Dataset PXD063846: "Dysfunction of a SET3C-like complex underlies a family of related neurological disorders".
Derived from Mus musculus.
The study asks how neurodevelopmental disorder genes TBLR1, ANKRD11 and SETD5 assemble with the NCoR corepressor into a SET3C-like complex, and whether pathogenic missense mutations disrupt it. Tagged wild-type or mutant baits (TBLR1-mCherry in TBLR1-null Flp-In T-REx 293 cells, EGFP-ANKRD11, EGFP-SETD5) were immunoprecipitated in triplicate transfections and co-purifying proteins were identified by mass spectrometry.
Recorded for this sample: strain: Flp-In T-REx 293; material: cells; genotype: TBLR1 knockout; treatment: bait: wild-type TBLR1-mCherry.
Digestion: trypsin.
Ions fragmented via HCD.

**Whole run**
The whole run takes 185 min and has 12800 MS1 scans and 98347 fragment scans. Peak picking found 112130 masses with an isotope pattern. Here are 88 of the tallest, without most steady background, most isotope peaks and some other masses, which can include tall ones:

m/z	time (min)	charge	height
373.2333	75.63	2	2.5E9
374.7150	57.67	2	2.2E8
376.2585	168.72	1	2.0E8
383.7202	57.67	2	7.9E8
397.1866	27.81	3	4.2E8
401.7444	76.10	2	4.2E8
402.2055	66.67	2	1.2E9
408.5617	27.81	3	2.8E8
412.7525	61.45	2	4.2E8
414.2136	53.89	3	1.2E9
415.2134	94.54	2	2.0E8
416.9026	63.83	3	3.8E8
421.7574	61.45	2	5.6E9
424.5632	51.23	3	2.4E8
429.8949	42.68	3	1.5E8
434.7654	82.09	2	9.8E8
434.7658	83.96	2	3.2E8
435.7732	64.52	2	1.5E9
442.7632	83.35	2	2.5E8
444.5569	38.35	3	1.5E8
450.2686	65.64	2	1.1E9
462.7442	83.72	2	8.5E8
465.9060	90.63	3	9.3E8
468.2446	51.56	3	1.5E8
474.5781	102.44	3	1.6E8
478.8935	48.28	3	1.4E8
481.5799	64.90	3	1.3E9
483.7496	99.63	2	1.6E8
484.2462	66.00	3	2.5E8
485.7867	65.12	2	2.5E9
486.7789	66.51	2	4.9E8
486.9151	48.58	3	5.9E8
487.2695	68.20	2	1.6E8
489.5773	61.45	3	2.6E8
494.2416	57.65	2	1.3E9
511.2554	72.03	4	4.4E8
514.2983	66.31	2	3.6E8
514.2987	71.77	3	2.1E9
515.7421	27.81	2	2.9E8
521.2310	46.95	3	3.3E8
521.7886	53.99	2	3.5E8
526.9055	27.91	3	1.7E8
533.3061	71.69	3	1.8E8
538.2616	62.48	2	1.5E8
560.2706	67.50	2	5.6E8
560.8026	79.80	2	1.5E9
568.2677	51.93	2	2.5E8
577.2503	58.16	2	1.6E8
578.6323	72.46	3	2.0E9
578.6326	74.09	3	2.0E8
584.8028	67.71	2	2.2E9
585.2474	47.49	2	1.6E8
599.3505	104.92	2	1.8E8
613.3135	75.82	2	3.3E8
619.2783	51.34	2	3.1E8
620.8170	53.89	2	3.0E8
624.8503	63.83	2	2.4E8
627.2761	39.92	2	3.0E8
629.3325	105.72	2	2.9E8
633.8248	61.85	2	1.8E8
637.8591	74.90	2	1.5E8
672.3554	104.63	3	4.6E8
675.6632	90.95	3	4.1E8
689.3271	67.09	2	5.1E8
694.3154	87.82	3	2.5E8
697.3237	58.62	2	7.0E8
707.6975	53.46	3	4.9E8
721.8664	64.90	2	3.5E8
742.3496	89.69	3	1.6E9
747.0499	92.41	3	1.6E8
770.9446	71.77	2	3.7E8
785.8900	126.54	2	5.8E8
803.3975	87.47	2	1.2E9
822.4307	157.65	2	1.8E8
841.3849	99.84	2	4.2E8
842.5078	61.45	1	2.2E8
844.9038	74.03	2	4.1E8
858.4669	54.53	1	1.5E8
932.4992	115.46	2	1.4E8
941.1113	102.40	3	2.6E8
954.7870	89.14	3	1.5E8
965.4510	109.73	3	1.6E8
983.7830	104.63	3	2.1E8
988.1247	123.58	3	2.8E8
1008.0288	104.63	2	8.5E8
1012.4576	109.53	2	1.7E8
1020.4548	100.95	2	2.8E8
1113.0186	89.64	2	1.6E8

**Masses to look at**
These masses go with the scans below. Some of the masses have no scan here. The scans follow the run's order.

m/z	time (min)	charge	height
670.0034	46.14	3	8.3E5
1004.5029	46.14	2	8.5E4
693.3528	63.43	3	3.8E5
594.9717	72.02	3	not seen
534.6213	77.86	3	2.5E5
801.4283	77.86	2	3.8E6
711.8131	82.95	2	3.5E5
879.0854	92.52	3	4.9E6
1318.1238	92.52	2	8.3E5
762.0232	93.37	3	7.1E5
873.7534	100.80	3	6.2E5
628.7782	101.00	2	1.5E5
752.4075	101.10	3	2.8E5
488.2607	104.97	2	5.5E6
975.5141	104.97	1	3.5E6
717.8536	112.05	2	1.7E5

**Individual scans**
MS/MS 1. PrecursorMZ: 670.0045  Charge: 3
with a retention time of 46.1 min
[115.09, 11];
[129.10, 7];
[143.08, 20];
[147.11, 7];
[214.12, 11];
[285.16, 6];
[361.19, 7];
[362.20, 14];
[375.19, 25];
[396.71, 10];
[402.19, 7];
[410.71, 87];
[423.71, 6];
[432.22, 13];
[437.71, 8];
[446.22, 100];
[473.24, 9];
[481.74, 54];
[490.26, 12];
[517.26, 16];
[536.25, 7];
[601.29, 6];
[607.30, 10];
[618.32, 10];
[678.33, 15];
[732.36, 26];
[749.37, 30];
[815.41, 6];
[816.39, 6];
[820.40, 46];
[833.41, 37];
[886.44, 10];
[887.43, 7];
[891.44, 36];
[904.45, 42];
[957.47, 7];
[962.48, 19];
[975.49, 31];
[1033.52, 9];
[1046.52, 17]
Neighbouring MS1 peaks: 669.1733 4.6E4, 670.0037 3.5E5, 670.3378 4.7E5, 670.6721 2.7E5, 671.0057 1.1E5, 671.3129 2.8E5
Hits: {"AQQHAAAAAAAAAATNQQGSAK": 0.99}
Peak identities:
[115.09, 11] = int AA-CO;
[129.10, 7] = y1-H2O+;
[143.08, 20] = int AA;
[147.11, 7] = y1+;
[214.12, 11] = int AAA;
[285.16, 6] = int AAAA;
[361.19, 7] = n/a;
[362.20, 14] = y4+;
[375.19, 25] = b8++;
[396.71, 10] = n/a;
[402.19, 7] = b9-NH3++;
[410.71, 87] = b9++;
[423.71, 6] = n/a;
[432.22, 13] = n/a;
[437.71, 8] = b10-NH3++;
[446.22, 100] = b10++;
[473.24, 9] = y5-NH3+;
[481.74, 54] = b11++;
[490.26, 12] = y5+;
[517.26, 16] = b12++;
[536.25, 7] = b5+;
[601.29, 6] = y6-NH3+;
[607.30, 10] = b6+;
[618.32, 10] = y6+;
[678.33, 15] = b7+;
[732.36, 26] = y7+;
[749.37, 30] = b8+;
[815.41, 6] = y8-H2O+;
[816.39, 6] = y8-NH3+;
[820.40, 46] = b9+;
[833.41, 37] = y8+;
[886.44, 10] = y9-H2O+;
[887.43, 7] = y9-NH3+;
[891.44, 36] = b10+;
[904.45, 42] = y9+;
[957.47, 7] = y10-H2O+;
[962.48, 19] = b11+;
[975.49, 31] = y10+;
[1033.52, 9] = b12+;
[1046.52, 17] = y11+

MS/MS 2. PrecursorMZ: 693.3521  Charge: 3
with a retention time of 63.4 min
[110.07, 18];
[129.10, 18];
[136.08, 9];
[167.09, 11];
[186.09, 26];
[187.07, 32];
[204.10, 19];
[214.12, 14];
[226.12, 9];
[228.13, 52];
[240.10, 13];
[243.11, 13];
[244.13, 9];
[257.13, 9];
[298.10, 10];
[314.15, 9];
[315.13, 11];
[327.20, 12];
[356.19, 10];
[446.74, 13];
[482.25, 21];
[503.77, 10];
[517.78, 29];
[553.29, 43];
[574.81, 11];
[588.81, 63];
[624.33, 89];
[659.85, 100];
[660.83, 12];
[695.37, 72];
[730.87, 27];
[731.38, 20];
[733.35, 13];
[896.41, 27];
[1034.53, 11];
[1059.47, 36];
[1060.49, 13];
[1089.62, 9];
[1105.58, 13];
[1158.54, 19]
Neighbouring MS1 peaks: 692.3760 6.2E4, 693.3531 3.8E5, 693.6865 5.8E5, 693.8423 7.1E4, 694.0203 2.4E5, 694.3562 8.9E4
Hits: {"DKLAQQHAAAAAAAAAATNQQG": 0.99}
Peak identities:
[110.07, 18] = imm H;
[129.10, 18] = n/a;
[136.08, 9] = n/a;
[167.09, 11] = n/a;
[186.09, 26] = y2-H2O+;
[187.07, 32] = y2-NH3+;
[204.10, 19] = y2+;
[214.12, 14] = int AAA;
[226.12, 9] = b2-H2O+;
[228.13, 52] = n/a;
[240.10, 13] = n/a;
[243.11, 13] = int NQ;
[244.13, 9] = b2+;
[257.13, 9] = int QQ;
[298.10, 10] = n/a;
[314.15, 9] = y3-H2O+;
[315.13, 11] = y3-NH3+;
[327.20, 12] = n/a;
[356.19, 10] = n/a;
[446.74, 13] = b8++;
[482.25, 21] = b9++;
[503.77, 10] = n/a;
[517.78, 29] = b10++;
[553.29, 43] = b11++;
[574.81, 11] = n/a;
[588.81, 63] = b12++;
[624.33, 89] = b13++;
[659.85, 100] = b14++;
[660.83, 12] = n/a;
[695.37, 72] = b15++;
[730.87, 27] = b16++;
[731.38, 20] = n/a;
[733.35, 13] = n/a;
[896.41, 27] = n/a;
[1034.53, 11] = b10+;
[1059.47, 36] = n/a;
[1060.49, 13] = n/a;
[1089.62, 9] = n/a;
[1105.58, 13] = b11+;
[1158.54, 19] = n/a

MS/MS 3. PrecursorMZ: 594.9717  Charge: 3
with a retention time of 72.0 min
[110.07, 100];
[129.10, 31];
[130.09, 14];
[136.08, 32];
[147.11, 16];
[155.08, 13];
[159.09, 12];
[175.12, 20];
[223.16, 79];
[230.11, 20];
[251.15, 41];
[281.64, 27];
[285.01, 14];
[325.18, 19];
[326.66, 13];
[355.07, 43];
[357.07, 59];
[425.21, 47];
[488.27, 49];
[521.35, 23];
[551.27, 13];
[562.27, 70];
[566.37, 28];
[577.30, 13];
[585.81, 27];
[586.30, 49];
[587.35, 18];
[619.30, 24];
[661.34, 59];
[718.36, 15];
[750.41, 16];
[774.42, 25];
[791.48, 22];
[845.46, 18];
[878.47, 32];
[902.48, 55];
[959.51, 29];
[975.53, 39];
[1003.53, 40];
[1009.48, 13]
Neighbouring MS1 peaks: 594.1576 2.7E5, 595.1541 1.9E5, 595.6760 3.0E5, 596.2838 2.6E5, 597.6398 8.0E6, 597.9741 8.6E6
Hits: {"HIWNTQTGALVHSYR": 0.99}
Peak identities:
[110.07, 100] = imm H;
[129.10, 31] = n/a;
[130.09, 14] = n/a;
[136.08, 32] = imm Y;
[147.11, 16] = n/a;
[155.08, 13] = n/a;
[159.09, 12] = imm W;
[175.12, 20] = y1+;
[223.16, 79] = a2+;
[230.11, 20] = int TQ;
[251.15, 41] = b2+;
[281.64, 27] = y4++;
[285.01, 14] = n/a;
[325.18, 19] = n/a;
[326.66, 13] = b5++;
[355.07, 43] = n/a;
[357.07, 59] = n/a;
[425.21, 47] = y3+;
[488.27, 49] = n/a;
[521.35, 23] = n/a;
[551.27, 13] = b4+;
[562.27, 70] = y4+;
[566.37, 28] = n/a;
[577.30, 13] = n/a;
[585.81, 27] = n/a;
[586.30, 49] = n/a;
[587.35, 18] = n/a;
[619.30, 24] = n/a;
[661.34, 59] = y5+;
[718.36, 15] = n/a;
[750.41, 16] = n/a;
[774.42, 25] = y6+;
[791.48, 22] = n/a;
[845.46, 18] = y7+;
[878.47, 32] = n/a;
[902.48, 55] = y8+;
[959.51, 29] = n/a;
[975.53, 39] = n/a;
[1003.53, 40] = y9+;
[1009.48, 13] = b9+

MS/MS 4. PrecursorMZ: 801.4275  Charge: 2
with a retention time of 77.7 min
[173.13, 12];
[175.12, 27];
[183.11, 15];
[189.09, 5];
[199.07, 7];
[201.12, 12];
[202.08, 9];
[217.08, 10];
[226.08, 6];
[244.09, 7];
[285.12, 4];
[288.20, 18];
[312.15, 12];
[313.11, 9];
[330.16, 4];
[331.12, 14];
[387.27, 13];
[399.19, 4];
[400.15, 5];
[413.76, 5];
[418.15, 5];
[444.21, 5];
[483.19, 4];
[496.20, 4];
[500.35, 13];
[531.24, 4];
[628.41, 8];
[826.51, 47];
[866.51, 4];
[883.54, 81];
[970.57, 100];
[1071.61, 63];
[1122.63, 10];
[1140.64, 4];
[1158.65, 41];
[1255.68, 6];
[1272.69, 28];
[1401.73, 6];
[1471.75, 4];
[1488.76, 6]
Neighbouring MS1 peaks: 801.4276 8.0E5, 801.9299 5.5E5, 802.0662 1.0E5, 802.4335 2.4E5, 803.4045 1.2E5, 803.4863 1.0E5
Hits: {"LSENSTSGPTQLVLR": 0.99}
Peak identities:
[173.13, 12] = a2+;
[175.12, 27] = y1+;
[183.11, 15] = b2-H2O+;
[189.09, 5] = int ST;
[199.07, 7] = int SE-H2O;
[201.12, 12] = b2+;
[202.08, 9] = int NS;
[217.08, 10] = int SE;
[226.08, 6] = int EN-H2O;
[244.09, 7] = int EN;
[285.12, 4] = n/a;
[288.20, 18] = y2+;
[312.15, 12] = b3-H2O+;
[313.11, 9] = int SEN-H2O;
[330.16, 4] = b3+;
[331.12, 14] = int SEN;
[387.27, 13] = y3+;
[399.19, 4] = n/a;
[400.15, 5] = n/a;
[413.76, 5] = y7++;
[418.15, 5] = int SENS;
[444.21, 5] = b4+;
[483.19, 4] = n/a;
[496.20, 4] = n/a;
[500.35, 13] = y4+;
[531.24, 4] = b5+;
[628.41, 8] = y5+;
[826.51, 47] = y7+;
[866.51, 4] = y8-NH3+;
[883.54, 81] = y8+;
[970.57, 100] = y9+;
[1071.61, 63] = y10+;
[1122.63, 10] = n/a;
[1140.64, 4] = y11-H2O+;
[1158.65, 41] = y11+;
[1255.68, 6] = n/a;
[1272.69, 28] = y12+;
[1401.73, 6] = y13+;
[1471.75, 4] = y14-NH3+;
[1488.76, 6] = y14+

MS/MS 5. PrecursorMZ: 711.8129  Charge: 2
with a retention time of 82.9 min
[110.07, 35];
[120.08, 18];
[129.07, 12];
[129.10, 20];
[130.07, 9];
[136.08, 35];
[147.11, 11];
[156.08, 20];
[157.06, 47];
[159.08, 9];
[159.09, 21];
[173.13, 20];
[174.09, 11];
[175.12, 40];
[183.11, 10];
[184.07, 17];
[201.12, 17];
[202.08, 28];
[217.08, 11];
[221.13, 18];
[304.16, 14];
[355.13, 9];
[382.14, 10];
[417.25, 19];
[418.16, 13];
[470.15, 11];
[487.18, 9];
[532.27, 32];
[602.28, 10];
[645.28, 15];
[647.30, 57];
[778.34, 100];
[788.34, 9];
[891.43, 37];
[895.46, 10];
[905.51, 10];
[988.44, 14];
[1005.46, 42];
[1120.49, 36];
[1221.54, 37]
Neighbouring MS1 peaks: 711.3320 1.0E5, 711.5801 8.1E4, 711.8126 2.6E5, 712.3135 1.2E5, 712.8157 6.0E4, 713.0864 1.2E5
Hits: {"(cam)-GSTDNLMDDIER": 0.70}
Peak identities:
[110.07, 35] = n/a;
[120.08, 18] = n/a;
[129.07, 12] = n/a;
[129.10, 20] = n/a;
[130.07, 9] = n/a;
[136.08, 35] = n/a;
[147.11, 11] = n/a;
[156.08, 20] = n/a;
[157.06, 47] = n/a;
[159.08, 9] = n/a;
[159.09, 21] = n/a;
[173.13, 20] = n/a;
[174.09, 11] = a2+;
[175.12, 40] = y1+;
[183.11, 10] = n/a;
[184.07, 17] = b2-H2O+;
[201.12, 17] = n/a;
[202.08, 28] = b2+;
[217.08, 11] = int TD;
[221.13, 18] = n/a;
[304.16, 14] = y2+;
[355.13, 9] = n/a;
[382.14, 10] = n/a;
[417.25, 19] = y3+;
[418.16, 13] = b4+;
[470.15, 11] = n/a;
[487.18, 9] = n/a;
[532.27, 32] = y4+;
[602.28, 10] = n/a;
[645.28, 15] = b6+;
[647.30, 57] = y5+;
[778.34, 100] = y6+;
[788.34, 9] = n/a;
[891.43, 37] = y7+;
[895.46, 10] = n/a;
[905.51, 10] = n/a;
[988.44, 14] = y8-NH3+;
[1005.46, 42] = y8+;
[1120.49, 36] = y9+;
[1221.54, 37] = y10+

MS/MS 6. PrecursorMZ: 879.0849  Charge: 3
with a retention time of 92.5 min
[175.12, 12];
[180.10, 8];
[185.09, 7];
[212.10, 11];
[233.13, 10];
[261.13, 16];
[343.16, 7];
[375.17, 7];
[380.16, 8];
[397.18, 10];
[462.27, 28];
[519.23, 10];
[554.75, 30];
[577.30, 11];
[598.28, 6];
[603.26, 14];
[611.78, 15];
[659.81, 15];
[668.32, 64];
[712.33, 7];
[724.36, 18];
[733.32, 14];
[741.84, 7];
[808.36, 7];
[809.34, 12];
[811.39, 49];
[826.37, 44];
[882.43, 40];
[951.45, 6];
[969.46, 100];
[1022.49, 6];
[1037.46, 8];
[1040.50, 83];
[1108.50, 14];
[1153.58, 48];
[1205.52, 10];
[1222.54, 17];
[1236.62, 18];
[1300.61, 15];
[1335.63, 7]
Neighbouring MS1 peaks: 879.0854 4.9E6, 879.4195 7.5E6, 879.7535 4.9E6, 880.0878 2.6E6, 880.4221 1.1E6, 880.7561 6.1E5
Hits: {"SPTGPGTNNPNANLM(ox)LASASFDSTVR": 0.85, "PSTGPGTNNPNANLM(ox)LASASFDSTVR": 0.10}
Peak identities (first sequence):
[175.12, 12] = y1+;
[180.10, 8] = n/a;
[185.09, 7] = b2+;
[212.10, 11] = int NP;
[233.13, 10] = int LM(ox)-CO;
[261.13, 16] = int LM(ox);
[343.16, 7] = b4+;
[375.17, 7] = int NLM(ox);
[380.16, 8] = n/a;
[397.18, 10] = int NPNA;
[462.27, 28] = y4+;
[519.23, 10] = n/a;
[554.75, 30] = n/a;
[577.30, 11] = y5+;
[598.28, 6] = b7+;
[603.26, 14] = n/a;
[611.78, 15] = n/a;
[659.81, 15] = n/a;
[668.32, 64] = n/a;
[712.33, 7] = b8+;
[724.36, 18] = y6+;
[733.32, 14] = n/a;
[741.84, 7] = n/a;
[808.36, 7] = b9-H2O+;
[809.34, 12] = b9-NH3+;
[811.39, 49] = y7+;
[826.37, 44] = b9+;
[882.43, 40] = y8+;
[951.45, 6] = y9-H2O+;
[969.46, 100] = y9+;
[1022.49, 6] = y10-H2O+;
[1037.46, 8] = b11+;
[1040.50, 83] = y10+;
[1108.50, 14] = b12+;
[1153.58, 48] = y11+;
[1205.52, 10] = b13-NH3+;
[1222.54, 17] = b13+;
[1236.62, 18] = y12-CH4SO+;
[1300.61, 15] = y12+;
[1335.63, 7] = b14+

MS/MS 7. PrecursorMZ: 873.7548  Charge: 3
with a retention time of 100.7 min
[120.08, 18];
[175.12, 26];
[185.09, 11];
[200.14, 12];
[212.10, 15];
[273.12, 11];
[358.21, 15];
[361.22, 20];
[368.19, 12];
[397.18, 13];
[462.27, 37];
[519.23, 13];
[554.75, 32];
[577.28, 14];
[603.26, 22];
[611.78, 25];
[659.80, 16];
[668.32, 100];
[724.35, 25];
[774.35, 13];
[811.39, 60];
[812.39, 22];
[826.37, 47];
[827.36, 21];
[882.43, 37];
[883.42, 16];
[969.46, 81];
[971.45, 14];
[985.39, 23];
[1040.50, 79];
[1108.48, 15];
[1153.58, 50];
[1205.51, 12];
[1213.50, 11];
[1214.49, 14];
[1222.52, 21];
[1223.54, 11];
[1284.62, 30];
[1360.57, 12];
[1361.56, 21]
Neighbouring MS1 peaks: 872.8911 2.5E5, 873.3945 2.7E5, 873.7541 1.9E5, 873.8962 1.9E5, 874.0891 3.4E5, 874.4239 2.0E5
Compared with scan 6, the neutral mass is about 15.99 Da lighter. The peaks in common include that scan's y4+, y5+, y6+, y7+, y8+, y9+, y10+ and y11+. Moved by the same mass: that scan's y12+ to 1284.62.
Hits: {"SPTGPGTNNPNANLMLASASFDSTVR": 0.98}
Peak identities:
[120.08, 18] = imm F;
[175.12, 26] = y1+;
[185.09, 11] = b2+;
[200.14, 12] = n/a;
[212.10, 15] = int NP;
[273.12, 11] = int GTN;
[358.21, 15] = y3-NH3+;
[361.22, 20] = n/a;
[368.19, 12] = n/a;
[397.18, 13] = int NPNA;
[462.27, 37] = y4+;
[519.23, 13] = n/a;
[554.75, 32] = n/a;
[577.28, 14] = y5+;
[603.26, 22] = n/a;
[611.78, 25] = n/a;
[659.80, 16] = n/a;
[668.32, 100] = n/a;
[724.35, 25] = y6+;
[774.35, 13] = n/a;
[811.39, 60] = y7+;
[812.39, 22] = y24+++;
[826.37, 47] = b9+;
[827.36, 21] = n/a;
[882.43, 37] = y8+;
[883.42, 16] = n/a;
[969.46, 81] = y9+;
[971.45, 14] = n/a;
[985.39, 23] = n/a;
[1040.50, 79] = y10+;
[1108.48, 15] = b12+;
[1153.58, 50] = y11+;
[1205.51, 12] = b13-NH3+;
[1213.50, 11] = n/a;
[1214.49, 14] = n/a;
[1222.52, 21] = n/a;
[1223.54, 11] = n/a;
[1284.62, 30] = y12+;
[1360.57, 12] = n/a;
[1361.56, 21] = n/a

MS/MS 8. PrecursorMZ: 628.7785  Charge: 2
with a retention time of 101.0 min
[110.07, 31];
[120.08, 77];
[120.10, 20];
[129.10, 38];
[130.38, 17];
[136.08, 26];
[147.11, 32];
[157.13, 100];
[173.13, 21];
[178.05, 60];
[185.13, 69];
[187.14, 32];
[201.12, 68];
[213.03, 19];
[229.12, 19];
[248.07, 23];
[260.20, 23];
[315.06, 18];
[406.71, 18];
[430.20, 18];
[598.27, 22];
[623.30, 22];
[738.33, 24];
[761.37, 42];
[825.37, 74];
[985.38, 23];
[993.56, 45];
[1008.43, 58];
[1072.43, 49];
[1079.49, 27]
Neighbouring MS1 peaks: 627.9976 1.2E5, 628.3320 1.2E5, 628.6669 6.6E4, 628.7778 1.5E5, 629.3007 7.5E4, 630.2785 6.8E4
Hits: {"LASC(cam)SDDM(ox)TLK": 0.99}
Peak identities:
[110.07, 31] = n/a;
[120.08, 77] = n/a;
[120.10, 20] = n/a;
[129.10, 38] = y1-H2O+;
[130.38, 17] = n/a;
[136.08, 26] = n/a;
[147.11, 32] = y1+;
[157.13, 100] = a2+;
[173.13, 21] = n/a;
[178.05, 60] = n/a;
[185.13, 69] = b2+;
[187.14, 32] = n/a;
[201.12, 68] = n/a;
[213.03, 19] = n/a;
[229.12, 19] = n/a;
[248.07, 23] = n/a;
[260.20, 23] = y2+;
[315.06, 18] = n/a;
[406.71, 18] = n/a;
[430.20, 18] = n/a;
[598.27, 22] = n/a;
[623.30, 22] = y5+;
[738.33, 24] = y6+;
[761.37, 42] = n/a;
[825.37, 74] = y7+;
[985.38, 23] = y8+;
[993.56, 45] = n/a;
[1008.43, 58] = y9-CH4SO+;
[1072.43, 49] = y9+;
[1079.49, 27] = n/a

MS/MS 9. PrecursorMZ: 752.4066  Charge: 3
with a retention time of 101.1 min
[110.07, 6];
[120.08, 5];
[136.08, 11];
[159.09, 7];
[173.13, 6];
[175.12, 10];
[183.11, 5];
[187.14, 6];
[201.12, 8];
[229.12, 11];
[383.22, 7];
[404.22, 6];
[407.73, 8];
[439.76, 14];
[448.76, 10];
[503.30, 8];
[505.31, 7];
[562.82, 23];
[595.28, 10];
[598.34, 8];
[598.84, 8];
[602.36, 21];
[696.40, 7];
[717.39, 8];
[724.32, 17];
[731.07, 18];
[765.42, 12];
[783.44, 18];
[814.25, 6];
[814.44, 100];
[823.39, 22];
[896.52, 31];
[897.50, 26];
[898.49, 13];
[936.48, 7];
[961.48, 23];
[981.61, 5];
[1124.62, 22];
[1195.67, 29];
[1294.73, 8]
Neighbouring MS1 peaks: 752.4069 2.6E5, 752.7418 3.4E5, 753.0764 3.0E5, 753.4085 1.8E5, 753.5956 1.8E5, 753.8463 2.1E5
Hits: {"RPIESLSLIDAVM(ox)PDVVQTR": 0.99}
Peak identities:
[110.07, 6] = n/a;
[120.08, 5] = n/a;
[136.08, 11] = n/a;
[159.09, 7] = n/a;
[173.13, 6] = int SL-CO;
[175.12, 10] = y1+;
[183.11, 5] = int SL-H2O;
[187.14, 6] = n/a;
[201.12, 8] = int SL;
[229.12, 11] = int ID;
[383.22, 7] = b7-H2O++;
[404.22, 6] = y3+;
[407.73, 8] = y7++;
[439.76, 14] = b8-H2O++;
[448.76, 10] = b8++;
[503.30, 8] = y4+;
[505.31, 7] = b9++;
[562.82, 23] = b10++;
[595.28, 10] = n/a;
[598.34, 8] = b11++;
[598.84, 8] = b11++ isotope;
[602.36, 21] = y5+;
[696.40, 7] = b6+;
[717.39, 8] = y6+;
[724.32, 17] = n/a;
[731.07, 18] = prec-CH4SO+++;
[765.42, 12] = b7-H2O+;
[783.44, 18] = b7+;
[814.25, 6] = n/a;
[814.44, 100] = y7+;
[823.39, 22] = n/a;
[896.52, 31] = b8+;
[897.50, 26] = n/a;
[898.49, 13] = n/a;
[936.48, 7] = y17-NH3++;
[961.48, 23] = y8+;
[981.61, 5] = n/a;
[1124.62, 22] = b10+;
[1195.67, 29] = b11+;
[1294.73, 8] = b12+

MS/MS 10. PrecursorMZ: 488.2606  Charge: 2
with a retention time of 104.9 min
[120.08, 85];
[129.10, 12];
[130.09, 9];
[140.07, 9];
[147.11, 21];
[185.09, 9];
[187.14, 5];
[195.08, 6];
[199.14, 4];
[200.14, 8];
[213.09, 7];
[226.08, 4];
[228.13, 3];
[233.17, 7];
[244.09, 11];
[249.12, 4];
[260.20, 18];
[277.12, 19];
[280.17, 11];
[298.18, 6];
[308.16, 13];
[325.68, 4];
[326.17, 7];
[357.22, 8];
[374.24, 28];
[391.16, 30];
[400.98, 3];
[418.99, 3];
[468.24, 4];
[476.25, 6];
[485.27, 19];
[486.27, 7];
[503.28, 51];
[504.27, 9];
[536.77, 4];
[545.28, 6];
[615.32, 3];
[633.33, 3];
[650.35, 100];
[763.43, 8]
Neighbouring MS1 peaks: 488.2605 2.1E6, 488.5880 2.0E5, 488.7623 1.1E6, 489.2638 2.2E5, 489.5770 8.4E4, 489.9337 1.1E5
Hits: {"(pyro)-QTIFENLK": 0.99}
Peak identities:
[120.08, 85] = imm F;
[129.10, 12] = y1-H2O+;
[130.09, 9] = y1-NH3+;
[140.07, 9] = n/a;
[147.11, 21] = y1+;
[185.09, 9] = a2+;
[187.14, 5] = n/a;
[195.08, 6] = b2-H2O+;
[199.14, 4] = n/a;
[200.14, 8] = int NL-CO;
[213.09, 7] = b2+;
[226.08, 4] = int EN-H2O;
[228.13, 3] = int NL;
[233.17, 7] = n/a;
[244.09, 11] = int EN;
[249.12, 4] = int FE-CO;
[260.20, 18] = y2+;
[277.12, 19] = int FE;
[280.17, 11] = n/a;
[298.18, 6] = a3+;
[308.16, 13] = b3-H2O+;
[325.68, 4] = y5++;
[326.17, 7] = b3+;
[357.22, 8] = y3-NH3+;
[374.24, 28] = y3+;
[391.16, 30] = int FEN;
[400.98, 3] = n/a;
[418.99, 3] = n/a;
[468.24, 4] = n/a;
[476.25, 6] = n/a;
[485.27, 19] = y4-H2O+;
[486.27, 7] = n/a;
[503.28, 51] = y4+;
[504.27, 9] = n/a;
[536.77, 4] = n/a;
[545.28, 6] = n/a;
[615.32, 3] = n/a;
[633.33, 3] = y5-NH3+;
[650.35, 100] = y5+;
[763.43, 8] = y6+

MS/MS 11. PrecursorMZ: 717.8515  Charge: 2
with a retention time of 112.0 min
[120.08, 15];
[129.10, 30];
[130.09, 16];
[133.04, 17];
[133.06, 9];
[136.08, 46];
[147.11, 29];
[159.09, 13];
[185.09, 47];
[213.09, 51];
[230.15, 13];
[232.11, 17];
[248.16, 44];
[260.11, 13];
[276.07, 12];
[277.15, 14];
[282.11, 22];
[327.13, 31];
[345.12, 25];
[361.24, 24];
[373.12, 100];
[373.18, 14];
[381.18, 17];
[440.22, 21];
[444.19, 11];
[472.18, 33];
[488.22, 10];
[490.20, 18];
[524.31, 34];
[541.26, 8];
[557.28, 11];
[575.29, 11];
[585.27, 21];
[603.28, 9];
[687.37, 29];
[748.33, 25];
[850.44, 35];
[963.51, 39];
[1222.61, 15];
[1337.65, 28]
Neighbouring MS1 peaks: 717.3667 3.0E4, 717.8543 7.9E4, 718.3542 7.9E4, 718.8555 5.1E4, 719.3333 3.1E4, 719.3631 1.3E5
Hits: {"PDC(cam)VLYYYLTK": 0.99}
Peak identities:
[120.08, 15] = n/a;
[129.10, 30] = y1-H2O+;
[130.09, 16] = y1-NH3+;
[133.04, 17] = imm C(cam);
[133.06, 9] = n/a;
[136.08, 46] = imm Y;
[147.11, 29] = y1+;
[159.09, 13] = n/a;
[185.09, 47] = a2+;
[213.09, 51] = b2+;
[230.15, 13] = y2-H2O+;
[232.11, 17] = int C(cam)V-CO;
[248.16, 44] = y2+;
[260.11, 13] = int C(cam)V;
[276.07, 12] = int DC(cam);
[277.15, 14] = int LY;
[282.11, 22] = n/a;
[327.13, 31] = int YY;
[345.12, 25] = a3+;
[361.24, 24] = y3+;
[373.12, 100] = b3+;
[373.18, 14] = n/a;
[381.18, 17] = n/a;
[440.22, 21] = int LYY;
[444.19, 11] = a4+;
[472.18, 33] = b4+;
[488.22, 10] = int DC(cam)VL;
[490.20, 18] = int YYY;
[524.31, 34] = y4+;
[541.26, 8] = int YYLT;
[557.28, 11] = a5+;
[575.29, 11] = n/a;
[585.27, 21] = b5+;
[603.28, 9] = int LYYY;
[687.37, 29] = y5+;
[748.33, 25] = b6+;
[850.44, 35] = y6+;
[963.51, 39] = y7+;
[1222.61, 15] = y9+;
[1337.65, 28] = y10+

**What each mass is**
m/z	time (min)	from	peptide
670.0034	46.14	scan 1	AQQHAAAAAAAAAATNQQGSAK
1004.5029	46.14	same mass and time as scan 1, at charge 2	AQQHAAAAAAAAAATNQQGSAK
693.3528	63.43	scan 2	DKLAQQHAAAAAAAAAATNQQG
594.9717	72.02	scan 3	HIWNTQTGALVHSYR
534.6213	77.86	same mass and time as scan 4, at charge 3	LSENSTSGPTQLVLR
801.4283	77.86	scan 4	LSENSTSGPTQLVLR
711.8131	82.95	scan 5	(cam)-GSTDNLMDDIER (uncertain)
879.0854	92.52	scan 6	SPTGPGTNNPNANLM(ox)LASASFDSTVR
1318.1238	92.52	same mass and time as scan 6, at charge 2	SPTGPGTNNPNANLM(ox)LASASFDSTVR
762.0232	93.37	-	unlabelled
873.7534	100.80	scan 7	SPTGPGTNNPNANLMLASASFDSTVR
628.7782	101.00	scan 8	LASC(cam)SDDM(ox)TLK
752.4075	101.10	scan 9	RPIESLSLIDAVM(ox)PDVVQTR
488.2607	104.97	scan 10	(pyro)-QTIFENLK
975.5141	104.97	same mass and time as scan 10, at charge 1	(pyro)-QTIFENLK
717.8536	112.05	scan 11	PDC(cam)VLYYYLTK